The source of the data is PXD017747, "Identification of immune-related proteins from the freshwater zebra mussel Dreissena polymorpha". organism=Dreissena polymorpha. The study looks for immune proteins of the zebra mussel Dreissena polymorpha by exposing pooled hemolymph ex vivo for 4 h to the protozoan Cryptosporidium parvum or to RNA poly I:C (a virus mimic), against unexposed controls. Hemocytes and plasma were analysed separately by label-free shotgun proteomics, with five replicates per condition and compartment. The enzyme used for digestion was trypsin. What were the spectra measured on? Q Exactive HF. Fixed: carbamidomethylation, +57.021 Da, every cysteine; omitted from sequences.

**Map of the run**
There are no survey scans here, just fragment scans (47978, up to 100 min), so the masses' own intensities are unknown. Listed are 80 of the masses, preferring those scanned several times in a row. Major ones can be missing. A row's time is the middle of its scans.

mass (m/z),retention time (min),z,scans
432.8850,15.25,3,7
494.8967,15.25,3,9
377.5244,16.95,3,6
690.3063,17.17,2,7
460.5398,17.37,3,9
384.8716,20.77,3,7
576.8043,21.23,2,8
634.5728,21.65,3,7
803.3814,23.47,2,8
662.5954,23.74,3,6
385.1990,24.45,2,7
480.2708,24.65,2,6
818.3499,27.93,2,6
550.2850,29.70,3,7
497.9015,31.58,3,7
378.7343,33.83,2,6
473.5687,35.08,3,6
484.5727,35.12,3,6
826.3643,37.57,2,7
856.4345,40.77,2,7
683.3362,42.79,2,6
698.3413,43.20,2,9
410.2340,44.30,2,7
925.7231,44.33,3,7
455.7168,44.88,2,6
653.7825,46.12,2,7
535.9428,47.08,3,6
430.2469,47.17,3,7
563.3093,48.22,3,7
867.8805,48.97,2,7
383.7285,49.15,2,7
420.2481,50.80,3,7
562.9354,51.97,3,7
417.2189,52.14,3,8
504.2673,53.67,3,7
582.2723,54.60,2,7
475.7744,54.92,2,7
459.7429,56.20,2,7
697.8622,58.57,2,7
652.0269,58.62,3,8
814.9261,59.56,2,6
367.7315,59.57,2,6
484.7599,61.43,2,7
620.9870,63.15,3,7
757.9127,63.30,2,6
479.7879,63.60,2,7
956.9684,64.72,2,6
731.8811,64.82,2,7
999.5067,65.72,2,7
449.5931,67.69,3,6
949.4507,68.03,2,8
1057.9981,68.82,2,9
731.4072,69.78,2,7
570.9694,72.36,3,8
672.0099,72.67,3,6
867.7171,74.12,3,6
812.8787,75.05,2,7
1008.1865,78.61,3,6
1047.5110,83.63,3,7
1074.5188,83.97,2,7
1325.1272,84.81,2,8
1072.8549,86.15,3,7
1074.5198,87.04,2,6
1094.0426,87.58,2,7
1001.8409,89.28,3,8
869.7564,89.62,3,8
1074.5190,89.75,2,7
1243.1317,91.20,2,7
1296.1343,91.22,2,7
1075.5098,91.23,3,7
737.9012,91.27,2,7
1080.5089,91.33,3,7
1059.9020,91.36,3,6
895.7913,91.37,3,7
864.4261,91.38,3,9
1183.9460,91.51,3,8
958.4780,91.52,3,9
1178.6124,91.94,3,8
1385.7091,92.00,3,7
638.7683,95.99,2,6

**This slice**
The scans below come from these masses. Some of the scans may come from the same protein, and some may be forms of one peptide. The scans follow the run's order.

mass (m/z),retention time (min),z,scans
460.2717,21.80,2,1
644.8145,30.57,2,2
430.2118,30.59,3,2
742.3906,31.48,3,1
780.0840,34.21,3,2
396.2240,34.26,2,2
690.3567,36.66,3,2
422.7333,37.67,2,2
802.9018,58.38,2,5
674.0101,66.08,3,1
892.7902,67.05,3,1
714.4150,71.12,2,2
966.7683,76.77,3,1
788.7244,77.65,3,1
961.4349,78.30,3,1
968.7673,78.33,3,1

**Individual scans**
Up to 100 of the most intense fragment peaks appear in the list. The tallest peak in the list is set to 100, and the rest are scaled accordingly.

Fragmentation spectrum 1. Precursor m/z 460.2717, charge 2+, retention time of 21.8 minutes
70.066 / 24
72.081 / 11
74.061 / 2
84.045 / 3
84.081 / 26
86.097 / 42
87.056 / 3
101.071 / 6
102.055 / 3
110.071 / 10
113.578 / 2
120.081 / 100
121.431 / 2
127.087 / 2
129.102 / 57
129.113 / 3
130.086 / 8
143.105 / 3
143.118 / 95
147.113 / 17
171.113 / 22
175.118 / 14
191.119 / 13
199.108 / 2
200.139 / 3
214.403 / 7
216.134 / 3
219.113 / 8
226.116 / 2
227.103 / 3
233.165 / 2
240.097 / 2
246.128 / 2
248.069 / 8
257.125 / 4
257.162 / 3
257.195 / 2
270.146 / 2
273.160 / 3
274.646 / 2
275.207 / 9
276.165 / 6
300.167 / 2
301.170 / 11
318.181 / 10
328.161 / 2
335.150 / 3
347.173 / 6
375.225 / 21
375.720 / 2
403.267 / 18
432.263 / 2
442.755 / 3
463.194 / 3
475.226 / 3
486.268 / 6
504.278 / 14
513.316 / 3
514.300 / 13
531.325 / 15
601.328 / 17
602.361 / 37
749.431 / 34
Proposed sequence: GLFAQGAKK
Match confidence: confident
Fragment ions: imm Q-NH3 = 84.045, imm K-NH3 = 84.081, imm L/I = 86.097, imm Q = 101.071, imm F = 120.081, y(1)-H2O = 129.102, y(1)-NH3 = 130.086, a(2) = 143.118, y(1) = 147.113, b(2) = 171.113, int(FA-CO) = 191.119, int(AK) = 200.139, int(FA) = 219.113, int(AQG) = 257.125, int(GAK) = 257.162, y(2)-H2O = 257.195, y(2) = 275.207, b(3) = 318.181, int(AQGA) = 328.161, int(FAQ) = 347.173, y(4) = 403.267, y(5)-NH3 = 514.300, y(5) = 531.325, y(6) = 602.361, y(7) = 749.431

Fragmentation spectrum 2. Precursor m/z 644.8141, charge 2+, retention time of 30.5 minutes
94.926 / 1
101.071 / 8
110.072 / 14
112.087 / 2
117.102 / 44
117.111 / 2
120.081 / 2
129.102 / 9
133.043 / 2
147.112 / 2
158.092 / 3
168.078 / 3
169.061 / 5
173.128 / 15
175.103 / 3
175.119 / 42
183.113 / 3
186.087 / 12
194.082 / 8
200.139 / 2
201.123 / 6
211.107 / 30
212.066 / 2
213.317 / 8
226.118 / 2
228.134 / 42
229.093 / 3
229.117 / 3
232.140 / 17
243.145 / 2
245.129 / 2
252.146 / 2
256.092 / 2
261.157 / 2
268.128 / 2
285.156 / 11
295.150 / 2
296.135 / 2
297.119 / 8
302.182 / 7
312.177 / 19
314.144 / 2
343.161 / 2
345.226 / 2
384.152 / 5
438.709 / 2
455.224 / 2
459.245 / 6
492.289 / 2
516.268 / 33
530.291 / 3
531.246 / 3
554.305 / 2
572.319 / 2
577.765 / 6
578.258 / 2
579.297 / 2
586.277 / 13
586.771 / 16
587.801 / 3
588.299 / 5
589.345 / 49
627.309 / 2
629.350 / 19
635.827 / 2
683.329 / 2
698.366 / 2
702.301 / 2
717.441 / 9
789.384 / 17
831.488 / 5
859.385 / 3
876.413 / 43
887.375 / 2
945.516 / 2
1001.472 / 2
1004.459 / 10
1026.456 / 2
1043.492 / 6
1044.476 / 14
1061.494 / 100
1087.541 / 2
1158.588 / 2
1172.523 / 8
Proposed sequence: VQGQSCLGFHR
Match confidence: confident
Fragment ions: imm Q = 101.071, imm H = 110.072, imm R-NH3 = 112.087, imm F = 120.081, imm C(cam) = 133.043, y(1)-NH3 = 158.092, y(1) = 175.119, int(QG) = 186.087, a(2) = 200.139, b(2)-NH3 = 211.107, b(2) = 228.134, b(3)-NH3 = 268.128, b(3) = 285.156, y(2)-NH3 = 295.150, y(2) = 312.177, int(QGQ) = 314.144, y(7)^2 = 438.709, y(3) = 459.245, y(4) = 516.268, y(9)^2 = 531.246, y(10)-H2O^2 = 586.277, y(10)-NH3^2 = 586.771, y(5) = 629.350, y(6) = 789.384, y(7)-NH3 = 859.385, y(7) = 876.413, y(9)-H2O = 1043.492, y(9)-NH3 = 1044.476, y(9) = 1061.494, y(10)-NH3 = 1172.523

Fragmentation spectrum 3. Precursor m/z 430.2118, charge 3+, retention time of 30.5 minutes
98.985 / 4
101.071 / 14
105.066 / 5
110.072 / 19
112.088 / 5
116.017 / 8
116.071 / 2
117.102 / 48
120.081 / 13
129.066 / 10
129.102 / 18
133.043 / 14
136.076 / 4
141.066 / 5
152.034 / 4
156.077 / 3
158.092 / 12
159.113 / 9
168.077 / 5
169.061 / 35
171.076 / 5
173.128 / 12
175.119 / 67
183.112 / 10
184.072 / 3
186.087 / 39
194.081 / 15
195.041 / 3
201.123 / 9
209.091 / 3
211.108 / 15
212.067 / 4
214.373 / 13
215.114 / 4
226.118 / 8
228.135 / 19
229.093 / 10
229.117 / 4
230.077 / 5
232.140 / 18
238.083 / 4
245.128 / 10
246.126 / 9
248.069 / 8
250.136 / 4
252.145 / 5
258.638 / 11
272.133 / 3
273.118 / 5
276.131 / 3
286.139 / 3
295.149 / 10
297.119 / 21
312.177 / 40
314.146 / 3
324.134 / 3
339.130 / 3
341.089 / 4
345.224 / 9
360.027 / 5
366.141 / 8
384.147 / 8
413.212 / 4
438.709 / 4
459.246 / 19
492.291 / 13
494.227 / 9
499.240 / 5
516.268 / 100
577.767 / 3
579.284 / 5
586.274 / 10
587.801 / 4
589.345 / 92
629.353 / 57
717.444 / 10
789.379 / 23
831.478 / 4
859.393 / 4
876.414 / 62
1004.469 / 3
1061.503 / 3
The same neutral mass as scan 2, in a different charge state and at about the same time. The peaks in common include scan 2's y(2), y(3), y(4), y(5), y(6), y(7), y(7)^2 and y(9).
Proposed sequence: VQGQSCLGFHR
Match confidence: confident
Fragment ions: imm Q = 101.071, imm H = 110.072, imm R-NH3 = 112.088, imm F = 120.081, imm C(cam) = 133.043, y(1)-NH3 = 158.092, y(1) = 175.119, int(QG) = 186.087, b(2)-NH3 = 211.108, b(2) = 228.135, int(SC) = 248.069, y(4)^2 = 258.638, int(GQS) = 273.118, y(2)-NH3 = 295.149, y(2) = 312.177, int(QGQ) = 314.146, b(4) = 413.212, y(7)^2 = 438.709, y(3) = 459.246, y(8)-NH3^2 = 494.227, y(4)-NH3 = 499.240, y(4) = 516.268, y(10)-H2O^2 = 586.274, y(5) = 629.353, y(6) = 789.379, y(7)-NH3 = 859.393, y(7) = 876.414, y(8) = 1004.469, y(9) = 1061.503

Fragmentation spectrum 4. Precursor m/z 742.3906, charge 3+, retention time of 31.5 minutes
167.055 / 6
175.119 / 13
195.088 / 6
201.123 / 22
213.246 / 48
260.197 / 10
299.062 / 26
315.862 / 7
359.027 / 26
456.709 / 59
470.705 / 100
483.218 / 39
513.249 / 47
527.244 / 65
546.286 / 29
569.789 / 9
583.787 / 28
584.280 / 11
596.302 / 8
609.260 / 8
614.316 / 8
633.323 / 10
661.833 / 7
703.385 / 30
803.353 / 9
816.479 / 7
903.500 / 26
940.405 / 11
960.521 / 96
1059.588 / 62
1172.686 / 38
Proposed sequence: DLNHEHGHLLVGSLSQQGKR
Match confidence: confident
Fragment ions: y(1) = 175.119, int(HG) = 195.088, a(2) = 201.123, b(8)^2 = 470.705, b(9)^2 = 527.244, b(10)^2 = 583.787, b(5) = 609.260, b(11)^2 = 633.323, b(12)^2 = 661.833, y(6) = 703.385, y(8) = 903.500, b(8) = 940.405, y(9) = 960.521, y(10) = 1059.588

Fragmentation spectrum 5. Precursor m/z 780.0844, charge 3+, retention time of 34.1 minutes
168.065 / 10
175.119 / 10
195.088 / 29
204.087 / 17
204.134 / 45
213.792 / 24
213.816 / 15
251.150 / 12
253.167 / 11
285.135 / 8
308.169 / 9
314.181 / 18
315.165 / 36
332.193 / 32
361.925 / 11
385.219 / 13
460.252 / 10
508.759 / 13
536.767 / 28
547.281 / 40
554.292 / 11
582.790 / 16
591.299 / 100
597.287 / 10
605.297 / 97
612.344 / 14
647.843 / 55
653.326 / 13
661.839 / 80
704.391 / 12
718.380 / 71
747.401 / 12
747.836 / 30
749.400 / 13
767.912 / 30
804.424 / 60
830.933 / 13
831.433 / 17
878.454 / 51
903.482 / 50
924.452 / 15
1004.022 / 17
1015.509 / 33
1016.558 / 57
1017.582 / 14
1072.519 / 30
Proposed sequence: LRDLNHEHGHLLVGSLSQQGK
Match confidence: confident
Fragment ions: int(HG) = 195.088, y(2) = 204.134, int(HL) = 251.150, b(2)-NH3 = 253.167, int(GHL) = 308.169, y(3)-H2O = 314.181, y(3)-NH3 = 315.165, y(3) = 332.193, b(3) = 385.219, y(4) = 460.252, b(9)^2 = 536.767, y(5) = 547.281, b(10)^2 = 605.297, b(5) = 612.344, b(11)-NH3^2 = 653.326, b(11)^2 = 661.839, b(12)^2 = 718.380, y(7) = 747.401, b(6) = 749.400, b(13)^2 = 767.912, y(8) = 804.424, b(15)-H2O^2 = 830.933, b(15)-NH3^2 = 831.433, b(7) = 878.454, y(9) = 903.482, b(18)^2 = 1004.022, b(8) = 1015.509, y(10) = 1016.558, b(9) = 1072.519

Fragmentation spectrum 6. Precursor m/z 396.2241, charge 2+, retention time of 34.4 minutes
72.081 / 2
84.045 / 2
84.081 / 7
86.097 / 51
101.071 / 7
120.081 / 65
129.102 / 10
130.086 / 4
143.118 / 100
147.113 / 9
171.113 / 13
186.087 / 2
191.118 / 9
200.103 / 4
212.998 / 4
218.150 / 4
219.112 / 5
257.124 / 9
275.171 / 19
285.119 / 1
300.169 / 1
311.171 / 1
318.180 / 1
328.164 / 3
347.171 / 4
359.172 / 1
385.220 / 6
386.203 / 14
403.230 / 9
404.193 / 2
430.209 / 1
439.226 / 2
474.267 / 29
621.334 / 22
Compared with scan 1, the neutral mass is about 128.10 Da lighter. The peaks in common include that scan's b(2), b(3) and y(1). Moved by the same mass: that scan's y(4) to 275.171 (y(3) here), y(5) to 403.230 (y(4) here), y(6) to 474.267 (y(5) here), y(7) to 621.334 (y(6) here).
Proposed sequence: GLFAQGAK
Match confidence: confident
Fragment ions: imm Q-NH3 = 84.045, imm K-NH3 = 84.081, imm L/I = 86.097, imm Q = 101.071, imm F = 120.081, y(1)-H2O = 129.102, y(1)-NH3 = 130.086, a(2) = 143.118, y(1) = 147.113, b(2) = 171.113, int(QG) = 186.087, int(FA-CO) = 191.118, int(AQ) = 200.103, y(2) = 218.150, int(FA) = 219.112, int(AQG) = 257.124, y(3) = 275.171, b(3)-H2O = 300.169, y(6)^2 = 311.171, b(3) = 318.180, int(AQGA) = 328.164, int(FAQ) = 347.171, y(4)-H2O = 385.220, y(4)-NH3 = 386.203, y(4) = 403.230, int(FAQG) = 404.193, y(5) = 474.267, y(6) = 621.334

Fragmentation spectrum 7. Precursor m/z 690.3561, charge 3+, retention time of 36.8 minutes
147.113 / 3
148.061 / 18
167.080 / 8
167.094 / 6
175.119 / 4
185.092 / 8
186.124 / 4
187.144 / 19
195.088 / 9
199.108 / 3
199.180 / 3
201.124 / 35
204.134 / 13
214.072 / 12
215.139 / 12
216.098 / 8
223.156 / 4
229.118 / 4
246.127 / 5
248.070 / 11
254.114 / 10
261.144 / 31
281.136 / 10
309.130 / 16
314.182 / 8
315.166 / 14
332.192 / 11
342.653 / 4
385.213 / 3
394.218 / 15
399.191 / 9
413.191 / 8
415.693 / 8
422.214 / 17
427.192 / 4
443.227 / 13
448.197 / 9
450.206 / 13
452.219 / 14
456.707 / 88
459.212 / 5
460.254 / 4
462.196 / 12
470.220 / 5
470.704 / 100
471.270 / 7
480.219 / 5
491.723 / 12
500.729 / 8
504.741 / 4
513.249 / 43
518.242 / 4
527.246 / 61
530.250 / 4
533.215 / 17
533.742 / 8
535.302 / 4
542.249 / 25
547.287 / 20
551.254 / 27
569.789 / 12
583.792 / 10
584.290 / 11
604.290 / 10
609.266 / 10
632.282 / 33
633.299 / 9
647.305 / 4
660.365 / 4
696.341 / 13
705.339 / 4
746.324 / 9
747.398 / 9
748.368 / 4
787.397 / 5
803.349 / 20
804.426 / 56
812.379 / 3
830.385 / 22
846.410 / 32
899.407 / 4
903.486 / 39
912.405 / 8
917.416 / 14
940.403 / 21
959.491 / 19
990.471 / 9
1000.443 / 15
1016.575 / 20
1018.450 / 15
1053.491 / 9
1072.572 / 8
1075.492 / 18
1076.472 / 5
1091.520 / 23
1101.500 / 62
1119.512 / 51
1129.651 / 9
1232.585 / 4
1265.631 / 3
Against scan 4, this peptide measures about 156.10 Da lighter. The peaks in common include that scan's b(5), b(8), b(8)^2, b(9)^2 and b(10)^2. Moved by the same mass: that scan's y(6) to 547.287 (y(5) here), y(8) to 747.398 (y(7) here), y(9) to 804.426 (y(8) here), y(10) to 903.486 (y(9) here).
Proposed sequence: DLNHEHGHLLVGSLSQQGK
Match confidence: confident
Fragment ions: y(1) = 147.113, y(2)-H2O = 186.124, a(2) = 201.124, y(2) = 204.134, b(2) = 229.118, y(3)-H2O = 314.182, a(3) = 315.166, y(3) = 332.192, y(4)-NH3 = 443.227, y(4) = 460.254, b(8)-NH3^2 = 462.196, b(8)^2 = 470.704, b(4) = 480.219, b(9)-H2O^2 = 518.242, b(9)^2 = 527.246, y(5)-NH3 = 530.250, y(5) = 547.287, b(10)^2 = 583.792, b(10)^2+i = 584.290, b(5) = 609.266, y(6) = 660.365, b(13)-H2O^2 = 696.341, b(13)^2 = 705.339, b(6) = 746.324, y(7) = 747.398, y(8)-NH3 = 787.397, b(7) = 803.349, y(8) = 804.426, y(9) = 903.486, a(8) = 912.405, b(8) = 940.403, y(10) = 1016.575, b(9) = 1053.491, y(11) = 1129.651, b(11) = 1265.631

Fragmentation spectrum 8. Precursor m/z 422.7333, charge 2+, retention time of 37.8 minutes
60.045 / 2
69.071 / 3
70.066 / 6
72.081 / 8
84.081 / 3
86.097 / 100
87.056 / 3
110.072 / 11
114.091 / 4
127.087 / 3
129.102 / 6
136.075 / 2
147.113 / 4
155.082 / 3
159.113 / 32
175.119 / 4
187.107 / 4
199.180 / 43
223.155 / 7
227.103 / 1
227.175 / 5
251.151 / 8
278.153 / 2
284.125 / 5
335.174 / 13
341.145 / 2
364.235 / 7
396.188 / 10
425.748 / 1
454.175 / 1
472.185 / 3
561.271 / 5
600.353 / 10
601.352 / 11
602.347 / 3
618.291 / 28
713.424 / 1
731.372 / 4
Proposed sequence: IIGPEGMK
Match confidence: confident
Fragment ions: imm P = 70.066, imm K-NH3 = 84.081, imm L/I = 86.097, int(GP-CO) = 127.087, y(1)-H2O = 129.102, y(1) = 147.113, int(GP) = 155.082, a(2) = 199.180, int(PE) = 227.103, b(2) = 227.175, y(2) = 278.153, int(GPE) = 284.125, y(3) = 335.174, int(GPEG) = 341.145, y(5) = 561.271, y(6) = 618.291, y(7) = 731.372

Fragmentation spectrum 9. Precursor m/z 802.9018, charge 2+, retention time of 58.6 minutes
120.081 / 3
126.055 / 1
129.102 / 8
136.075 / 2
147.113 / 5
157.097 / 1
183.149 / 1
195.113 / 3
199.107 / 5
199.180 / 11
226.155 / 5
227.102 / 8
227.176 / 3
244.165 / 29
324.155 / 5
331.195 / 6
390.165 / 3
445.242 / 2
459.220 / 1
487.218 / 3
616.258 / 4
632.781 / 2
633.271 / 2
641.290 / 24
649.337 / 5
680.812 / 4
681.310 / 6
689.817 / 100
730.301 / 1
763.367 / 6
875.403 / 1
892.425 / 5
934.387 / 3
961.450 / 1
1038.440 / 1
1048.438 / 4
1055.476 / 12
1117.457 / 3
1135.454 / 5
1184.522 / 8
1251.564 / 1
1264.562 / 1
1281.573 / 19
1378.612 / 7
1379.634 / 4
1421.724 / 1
Proposed sequence: LLPPEYENGFNSPK
Match confidence: confident
Fragment ions: imm F = 120.081, y(1)-H2O = 129.102, imm Y = 136.075, y(1) = 147.113, int(PP) = 195.113, int(PE-CO) = 199.107, a(2) = 199.180, y(2)-H2O = 226.155, int(PE) = 227.102, b(2) = 227.176, y(2) = 244.165, int(PPE) = 324.155, y(3) = 331.195, int(PEY) = 390.165, y(4) = 445.242, int(PPEY) = 487.218, int(PPEYE) = 616.258, y(11)-NH3^2 = 632.781, y(11)^2 = 641.290, y(6) = 649.337, y(12)-H2O^2 = 680.812, y(12)-NH3^2 = 681.310, y(12)^2 = 689.817, int(PPEYEN) = 730.301, y(7) = 763.367, y(8) = 892.425, y(9)-NH3 = 1038.440, y(9) = 1055.476, y(10) = 1184.522, y(11)-NH3 = 1264.562, y(11) = 1281.573, y(12) = 1378.612

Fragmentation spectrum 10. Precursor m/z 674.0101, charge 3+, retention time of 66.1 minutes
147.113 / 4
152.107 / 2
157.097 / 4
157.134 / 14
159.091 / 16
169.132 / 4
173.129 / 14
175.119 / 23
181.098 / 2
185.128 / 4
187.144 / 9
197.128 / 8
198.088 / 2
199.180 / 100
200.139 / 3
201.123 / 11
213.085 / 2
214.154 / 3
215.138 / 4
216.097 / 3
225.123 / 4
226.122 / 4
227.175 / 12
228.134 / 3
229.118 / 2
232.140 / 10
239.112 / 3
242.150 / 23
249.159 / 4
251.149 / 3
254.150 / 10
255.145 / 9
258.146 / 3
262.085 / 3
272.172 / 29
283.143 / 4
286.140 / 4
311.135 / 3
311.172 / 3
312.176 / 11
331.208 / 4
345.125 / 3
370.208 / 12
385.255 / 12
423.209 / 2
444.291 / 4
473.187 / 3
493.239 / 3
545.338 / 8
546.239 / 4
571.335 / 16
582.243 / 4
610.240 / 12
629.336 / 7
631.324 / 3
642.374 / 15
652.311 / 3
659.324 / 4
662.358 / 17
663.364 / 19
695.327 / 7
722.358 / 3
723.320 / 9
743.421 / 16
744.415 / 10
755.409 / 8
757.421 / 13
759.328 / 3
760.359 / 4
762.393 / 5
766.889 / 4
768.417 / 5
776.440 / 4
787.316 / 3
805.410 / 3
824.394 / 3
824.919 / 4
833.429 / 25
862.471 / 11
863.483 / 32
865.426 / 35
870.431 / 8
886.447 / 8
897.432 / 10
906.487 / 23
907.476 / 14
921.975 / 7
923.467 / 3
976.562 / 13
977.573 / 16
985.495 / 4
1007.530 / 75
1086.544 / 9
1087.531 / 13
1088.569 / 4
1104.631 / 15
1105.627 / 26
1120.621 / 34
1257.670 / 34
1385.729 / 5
Proposed sequence: IIGGM[Oxidation]M[Oxidation]QHITYTAWLPR
Match confidence: confident
Fragment ions: imm W = 159.091, y(1) = 175.119, int(IT-CO) = 187.144, int(IT-H2O) = 197.128, a(2) = 199.180, int(IT) = 215.138, b(2) = 227.175, int(IGG) = 228.134, int(HI) = 251.149, y(2)-NH3 = 255.145, int(GGM[Oxidation]) = 262.085, y(2) = 272.172, y(3) = 385.255, y(4) = 571.335, y(10)^2 = 629.336, y(5) = 642.374, y(6) = 743.421, y(12)^2 = 766.889, y(15)-CH4SO^2 = 865.426, y(15)^2 = 897.432, y(7) = 906.487, b(16)^2 = 923.467, y(8) = 1007.530, y(9) = 1120.621, y(10) = 1257.670, y(11) = 1385.729

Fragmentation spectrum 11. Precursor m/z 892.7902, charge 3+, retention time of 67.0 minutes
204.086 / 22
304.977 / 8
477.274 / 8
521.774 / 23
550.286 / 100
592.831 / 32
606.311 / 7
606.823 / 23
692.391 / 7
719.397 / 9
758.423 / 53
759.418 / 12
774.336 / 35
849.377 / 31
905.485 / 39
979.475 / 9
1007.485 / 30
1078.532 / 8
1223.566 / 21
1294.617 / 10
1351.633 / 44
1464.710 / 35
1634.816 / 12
Proposed sequence: RLLPYDFHGILGATDCQIESSKR
Match confidence: confident
Fragment ions: y(4) = 477.274, b(8)^2 = 521.774, b(9)^2 = 550.286, y(5) = 606.311, b(10)^2 = 606.823, y(6) = 719.397, b(6) = 758.423, b(7) = 905.485, b(17)^2 = 979.475, y(8) = 1007.485, y(10) = 1223.566, y(11) = 1294.617, y(12) = 1351.633, y(13) = 1464.710, y(15) = 1634.816

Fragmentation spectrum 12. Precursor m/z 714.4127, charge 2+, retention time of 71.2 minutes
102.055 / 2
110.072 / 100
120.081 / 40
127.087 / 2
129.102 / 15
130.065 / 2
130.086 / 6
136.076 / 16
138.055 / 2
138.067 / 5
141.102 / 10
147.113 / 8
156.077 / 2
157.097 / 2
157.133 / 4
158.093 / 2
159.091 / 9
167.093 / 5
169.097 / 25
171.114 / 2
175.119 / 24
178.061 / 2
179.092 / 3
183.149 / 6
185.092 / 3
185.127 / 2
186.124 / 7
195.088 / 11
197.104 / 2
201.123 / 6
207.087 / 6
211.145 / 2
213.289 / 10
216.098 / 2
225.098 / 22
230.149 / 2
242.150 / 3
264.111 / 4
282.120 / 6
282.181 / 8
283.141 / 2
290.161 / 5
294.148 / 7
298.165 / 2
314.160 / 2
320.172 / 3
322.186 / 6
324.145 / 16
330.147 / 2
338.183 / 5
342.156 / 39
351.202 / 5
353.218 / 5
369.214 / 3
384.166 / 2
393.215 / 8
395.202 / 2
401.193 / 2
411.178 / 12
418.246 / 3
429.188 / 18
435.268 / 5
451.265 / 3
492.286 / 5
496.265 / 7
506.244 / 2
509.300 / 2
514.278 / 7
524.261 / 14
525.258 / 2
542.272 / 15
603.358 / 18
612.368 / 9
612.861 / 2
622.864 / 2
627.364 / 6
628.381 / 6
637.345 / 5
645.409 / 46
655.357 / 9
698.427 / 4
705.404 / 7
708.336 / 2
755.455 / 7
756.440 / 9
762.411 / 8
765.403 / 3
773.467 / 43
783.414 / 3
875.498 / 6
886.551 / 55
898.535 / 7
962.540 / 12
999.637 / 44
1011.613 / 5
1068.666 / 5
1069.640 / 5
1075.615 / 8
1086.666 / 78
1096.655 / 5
Proposed sequence: FGHSLIQPILFR
Match confidence: confident
Fragment ions: imm H = 110.072, imm F = 120.081, y(1)-NH3 = 158.093, int(GH-CO) = 167.093, y(1) = 175.119, int(PI-CO) = 183.149, int(GH) = 195.088, int(HS-CO) = 197.104, int(SL) = 201.123, int(HS-H2O) = 207.087, int(PI) = 211.145, int(HS) = 225.098, int(IQ) = 242.150, int(GHS-H2O) = 264.111, int(GHS) = 282.120, a(3) = 314.160, int(HSL-H2O) = 320.172, y(2) = 322.186, b(3)-H2O = 324.145, int(HSL) = 338.183, b(3) = 342.156, int(GHSL) = 395.202, a(4) = 401.193, b(4)-H2O = 411.178, y(3)-NH3 = 418.246, b(4) = 429.188, y(3) = 435.268, int(HSLI) = 451.265, a(5) = 514.278, b(5)-H2O = 524.261, b(5) = 542.272, y(10)-H2O^2 = 603.358, y(10)^2 = 612.368, a(6) = 627.364, y(5)-NH3 = 628.381, b(6)-H2O = 637.345, y(5) = 645.409, b(6) = 655.357, prec-H2O^2 = 705.404, y(6)-NH3 = 756.440, b(7)-H2O = 765.403, y(6) = 773.467, b(7) = 783.414, y(7) = 886.551, y(8) = 999.637, y(9)-H2O = 1068.666, y(9)-NH3 = 1069.640, y(9) = 1086.666
Probably co-isolated: LAPALSLGNVVVM[Oxidation]K, charge 2, m/z 714.42; its peaks: y(1) = 147.113, b(2) = 185.127, b(3) = 282.181, y(2) = 294.148, b(4) = 353.218, y(3) = 393.215, y(4) = 492.286, y(8) = 875.498, y(9) = 962.540, y(10) = 1075.615

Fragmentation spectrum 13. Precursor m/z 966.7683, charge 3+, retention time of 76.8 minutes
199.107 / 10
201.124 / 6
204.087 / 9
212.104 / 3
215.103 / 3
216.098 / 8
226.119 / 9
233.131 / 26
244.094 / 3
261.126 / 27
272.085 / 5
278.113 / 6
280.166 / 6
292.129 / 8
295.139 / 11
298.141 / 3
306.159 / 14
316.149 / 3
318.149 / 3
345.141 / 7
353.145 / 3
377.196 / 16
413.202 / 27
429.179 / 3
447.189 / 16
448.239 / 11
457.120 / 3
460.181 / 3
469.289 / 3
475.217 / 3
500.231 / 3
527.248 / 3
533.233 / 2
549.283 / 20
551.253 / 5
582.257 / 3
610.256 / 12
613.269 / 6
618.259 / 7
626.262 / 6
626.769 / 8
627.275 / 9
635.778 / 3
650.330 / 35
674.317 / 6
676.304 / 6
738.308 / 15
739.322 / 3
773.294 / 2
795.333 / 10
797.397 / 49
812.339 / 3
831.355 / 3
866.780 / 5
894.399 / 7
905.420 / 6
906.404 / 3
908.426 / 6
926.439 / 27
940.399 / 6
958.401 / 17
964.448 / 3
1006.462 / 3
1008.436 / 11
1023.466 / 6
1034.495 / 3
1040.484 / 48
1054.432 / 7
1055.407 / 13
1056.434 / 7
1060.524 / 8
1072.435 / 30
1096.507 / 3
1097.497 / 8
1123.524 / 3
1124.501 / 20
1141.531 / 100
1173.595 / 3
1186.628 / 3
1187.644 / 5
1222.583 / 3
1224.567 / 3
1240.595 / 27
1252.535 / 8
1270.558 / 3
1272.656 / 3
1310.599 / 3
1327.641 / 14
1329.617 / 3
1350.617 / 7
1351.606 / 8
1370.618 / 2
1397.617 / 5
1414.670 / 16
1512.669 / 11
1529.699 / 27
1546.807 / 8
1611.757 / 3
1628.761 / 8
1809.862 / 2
Proposed sequence: M[Oxidation]LGEYQGYNPTVDSSVTNEFTTAAMR
Match confidence: confident
Fragment ions: int(PT) = 199.107, int(TV) = 201.124, int(NP) = 212.104, int(VD) = 215.103, int(TN) = 216.098, a(2) = 233.131, int(NE) = 244.094, b(2) = 261.126, int(YN) = 278.113, int(YQ) = 292.129, int(TVD-H2O) = 298.141, y(2) = 306.159, int(TVD) = 316.149, b(3) = 318.149, int(TNE) = 345.141, y(3) = 377.196, int(PTVD) = 413.202, b(4)-H2O = 429.179, b(4) = 447.189, y(4) = 448.239, y(5) = 549.283, a(5) = 582.257, b(5) = 610.256, y(6) = 650.330, b(6)-CH4SO = 674.317, b(6) = 738.308, b(7) = 795.333, y(7) = 797.397, b(8)-CH4SO = 894.399, y(17)-NH3^2 = 905.420, y(8)-H2O = 908.426, y(8) = 926.439, b(8)-H2O = 940.399, b(8) = 958.401, y(9)-NH3 = 1023.466, y(9) = 1040.484, b(9)-H2O = 1054.432, b(9)-NH3 = 1055.407, b(9) = 1072.435, y(10)-H2O = 1123.524, y(10)-NH3 = 1124.501, y(10) = 1141.531, y(11)-H2O = 1222.583, y(11) = 1240.595, b(11)-H2O = 1252.535, b(11) = 1270.558, y(12)-NH3 = 1310.599, y(12) = 1327.641, b(12)-H2O = 1351.606, y(13)-NH3 = 1397.617, y(13) = 1414.670, y(14)-NH3 = 1512.669, y(14) = 1529.699, y(15)-NH3 = 1611.757, y(15) = 1628.761, y(17)-NH3 = 1809.862

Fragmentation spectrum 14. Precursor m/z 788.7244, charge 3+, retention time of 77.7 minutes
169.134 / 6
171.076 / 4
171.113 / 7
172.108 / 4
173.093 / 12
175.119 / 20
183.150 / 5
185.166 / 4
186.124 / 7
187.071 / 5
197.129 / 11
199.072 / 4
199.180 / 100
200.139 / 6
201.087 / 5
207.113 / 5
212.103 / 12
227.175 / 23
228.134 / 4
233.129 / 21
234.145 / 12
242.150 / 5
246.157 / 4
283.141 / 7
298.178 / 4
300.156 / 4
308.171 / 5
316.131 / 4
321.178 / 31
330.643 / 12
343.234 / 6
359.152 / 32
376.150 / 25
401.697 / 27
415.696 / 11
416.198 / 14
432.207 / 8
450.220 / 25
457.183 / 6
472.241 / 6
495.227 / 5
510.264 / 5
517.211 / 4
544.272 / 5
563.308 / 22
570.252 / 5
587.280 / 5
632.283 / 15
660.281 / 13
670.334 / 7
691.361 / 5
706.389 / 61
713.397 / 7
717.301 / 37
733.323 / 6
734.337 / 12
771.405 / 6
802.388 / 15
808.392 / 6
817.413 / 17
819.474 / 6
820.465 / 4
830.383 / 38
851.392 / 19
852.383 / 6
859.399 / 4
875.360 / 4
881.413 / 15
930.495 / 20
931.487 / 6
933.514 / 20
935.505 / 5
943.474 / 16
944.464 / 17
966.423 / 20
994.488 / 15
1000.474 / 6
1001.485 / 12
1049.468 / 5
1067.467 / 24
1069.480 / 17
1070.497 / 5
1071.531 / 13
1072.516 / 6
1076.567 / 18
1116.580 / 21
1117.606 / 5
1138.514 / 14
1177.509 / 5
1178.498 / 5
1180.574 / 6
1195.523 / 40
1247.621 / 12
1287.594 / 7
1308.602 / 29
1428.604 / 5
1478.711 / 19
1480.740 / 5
Proposed sequence: LLPYDFHGILGATDCQIESSK
Match confidence: confident
Fragment ions: a(2) = 199.180, b(2) = 227.175, y(2) = 234.145, int(LGA) = 242.150, int(HGI) = 308.171, y(3) = 321.178, int(PYD) = 376.150, y(4)-H2O = 432.207, y(4) = 450.220, int(DFHG) = 457.183, b(8)^2 = 472.241, int(DCQI) = 517.211, y(5) = 563.308, int(PYDFH) = 660.281, y(6) = 691.361, int(PYDFHG) = 717.301, y(15)^2 = 808.392, y(7) = 851.392, b(8) = 943.474, y(8) = 966.423, y(9)-H2O = 1049.468, y(9) = 1067.467, y(19)^2 = 1069.480, y(10) = 1138.514, y(11)-H2O = 1177.509, y(11)-NH3 = 1178.498, y(11) = 1195.523, y(12) = 1308.602, y(14) = 1478.711

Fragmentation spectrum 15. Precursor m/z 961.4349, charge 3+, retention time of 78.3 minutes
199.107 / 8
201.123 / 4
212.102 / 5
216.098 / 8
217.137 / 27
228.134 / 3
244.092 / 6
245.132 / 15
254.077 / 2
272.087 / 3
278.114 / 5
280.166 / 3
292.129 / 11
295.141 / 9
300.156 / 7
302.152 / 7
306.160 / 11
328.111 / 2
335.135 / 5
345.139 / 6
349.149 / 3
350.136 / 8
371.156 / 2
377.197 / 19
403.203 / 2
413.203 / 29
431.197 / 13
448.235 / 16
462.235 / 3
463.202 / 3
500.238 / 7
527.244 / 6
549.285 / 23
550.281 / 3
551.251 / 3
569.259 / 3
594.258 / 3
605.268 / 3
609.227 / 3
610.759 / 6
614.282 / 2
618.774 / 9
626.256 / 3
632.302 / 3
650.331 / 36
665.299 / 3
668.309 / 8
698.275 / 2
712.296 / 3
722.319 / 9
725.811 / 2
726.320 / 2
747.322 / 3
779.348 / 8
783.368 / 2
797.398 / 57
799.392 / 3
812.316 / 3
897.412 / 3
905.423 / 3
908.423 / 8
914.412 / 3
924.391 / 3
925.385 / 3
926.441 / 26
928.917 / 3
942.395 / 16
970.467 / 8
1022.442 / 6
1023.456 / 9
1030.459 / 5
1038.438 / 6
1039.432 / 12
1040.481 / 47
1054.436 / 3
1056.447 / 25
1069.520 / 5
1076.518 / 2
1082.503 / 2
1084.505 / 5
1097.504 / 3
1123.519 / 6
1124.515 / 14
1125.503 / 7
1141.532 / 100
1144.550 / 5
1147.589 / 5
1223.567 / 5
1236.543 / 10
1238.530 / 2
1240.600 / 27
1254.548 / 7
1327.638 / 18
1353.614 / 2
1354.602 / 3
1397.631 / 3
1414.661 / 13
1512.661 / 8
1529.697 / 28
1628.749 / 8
Relative to scan 13, this peptide measures about 16.00 Da lighter. Recurring here: that scan's y(8), y(9), y(10), y(11), y(12), y(13), y(14) and y(15). Moved by the same mass: scan 13's b(2) to 245.132, b(3) to 302.152, b(4) to 431.197, b(5) to 594.258, b(6) to 722.319.
Proposed sequence: MLGEYQGYNPTVDSSVTNEFTTAAMR
Match confidence: confident
Fragment ions: int(PT) = 199.107, int(TV) = 201.123, int(NP) = 212.102, int(TN) = 216.098, a(2) = 217.137, int(NE) = 244.092, b(2) = 245.132, int(YN) = 278.114, int(YQ) = 292.129, int(LGE) = 300.156, b(3) = 302.152, y(2) = 306.160, int(GYN) = 335.135, int(TNE) = 345.139, int(YQG) = 349.149, int(GEY) = 350.136, y(3) = 377.197, a(4) = 403.203, int(PTVD) = 413.203, b(4) = 431.197, y(4) = 448.235, int(PTVDS) = 500.238, y(5) = 549.285, b(5) = 594.258, y(6) = 650.331, b(6) = 722.319, b(7) = 779.348, y(7) = 797.398, y(17)-NH3^2 = 905.423, y(8)-H2O = 908.423, a(8) = 914.412, b(8)-H2O = 924.391, b(8)-NH3 = 925.385, y(8) = 926.441, b(8) = 942.395, y(9)-NH3 = 1023.456, b(9)-H2O = 1038.438, b(9)-NH3 = 1039.432, y(9) = 1040.481, b(9) = 1056.447, y(10)-H2O = 1123.519, y(10)-NH3 = 1124.515, y(10) = 1141.532, y(11)-NH3 = 1223.567, b(11)-H2O = 1236.543, y(11) = 1240.600, b(11) = 1254.548, y(12) = 1327.638, b(12) = 1353.614, y(13)-NH3 = 1397.631, y(13) = 1414.661, y(14)-NH3 = 1512.661, y(14) = 1529.697, y(15) = 1628.749

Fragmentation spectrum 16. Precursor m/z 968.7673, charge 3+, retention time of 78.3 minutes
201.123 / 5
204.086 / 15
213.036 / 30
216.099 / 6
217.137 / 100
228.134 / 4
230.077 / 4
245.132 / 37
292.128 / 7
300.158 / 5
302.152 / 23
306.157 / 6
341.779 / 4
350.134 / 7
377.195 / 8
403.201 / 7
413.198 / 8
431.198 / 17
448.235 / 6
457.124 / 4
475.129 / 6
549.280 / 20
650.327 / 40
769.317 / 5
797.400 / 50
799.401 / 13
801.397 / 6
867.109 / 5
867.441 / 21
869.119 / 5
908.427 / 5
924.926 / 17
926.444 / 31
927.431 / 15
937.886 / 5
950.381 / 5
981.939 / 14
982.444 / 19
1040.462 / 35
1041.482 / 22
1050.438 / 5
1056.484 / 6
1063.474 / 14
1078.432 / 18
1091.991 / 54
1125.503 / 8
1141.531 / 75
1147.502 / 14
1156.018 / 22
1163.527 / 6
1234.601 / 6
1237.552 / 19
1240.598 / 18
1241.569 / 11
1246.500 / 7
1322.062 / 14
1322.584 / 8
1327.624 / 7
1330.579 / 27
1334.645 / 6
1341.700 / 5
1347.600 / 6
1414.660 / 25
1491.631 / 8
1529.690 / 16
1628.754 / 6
Proposed sequence: unassigned

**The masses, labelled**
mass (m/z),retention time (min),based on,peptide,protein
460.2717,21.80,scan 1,GLFAQGAKK,Peroxidasin (A0A9D4CW58)
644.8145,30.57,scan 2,VQGQSCLGFHR,Peroxidasin (A0A9D4CW58)
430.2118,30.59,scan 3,VQGQSCLGFHR,Peroxidasin (A0A9D4CW58)
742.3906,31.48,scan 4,DLNHEHGHLLVGSLSQQGKR,Peroxidasin (A0A9D4CW58)
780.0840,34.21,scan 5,LRDLNHEHGHLLVGSLSQQGK,Peroxidasin (A0A9D4CW58)
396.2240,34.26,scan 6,GLFAQGAK,Peroxidasin (A0A9D4CW58)
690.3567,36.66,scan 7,DLNHEHGHLLVGSLSQQGK,Peroxidasin (A0A9D4CW58)
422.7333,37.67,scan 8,IIGPEGMK,Peroxidasin (A0A9D4CW58)
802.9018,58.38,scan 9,LLPPEYENGFNSPK,Peroxidasin (A0A9D4CW58)
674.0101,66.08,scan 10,IIGGM[Oxidation]M[Oxidation]QHITYTAWLPR,Peroxidasin (A0A9D4CW58)
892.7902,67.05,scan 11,RLLPYDFHGILGATDCQIESSKR,Peroxidasin (A0A9D4CW58)
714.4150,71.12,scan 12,FGHSLIQPILFR,Peroxidasin (A0A9D4CW58)
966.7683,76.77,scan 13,M[Oxidation]LGEYQGYNPTVDSSVTNEFTTAAMR,Peroxidasin (A0A9D4CW58)
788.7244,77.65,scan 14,LLPYDFHGILGATDCQIESSK,Peroxidasin (A0A9D4CW58)
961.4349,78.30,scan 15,MLGEYQGYNPTVDSSVTNEFTTAAMR,Peroxidasin (A0A9D4CW58)
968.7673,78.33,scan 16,unlabelled,-

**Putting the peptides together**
- Scans 1, 2, 3, 4, 5, 6, 7, 8, 9, 10, 11, 12, 13, 14 and 15: 13 peptides of Peroxidasin (DPMN_039541, A0A9D4CW58). These scans cover residues 310-323, 413-423, 469-512, 567-629 and 666-674 of its 1017 residues.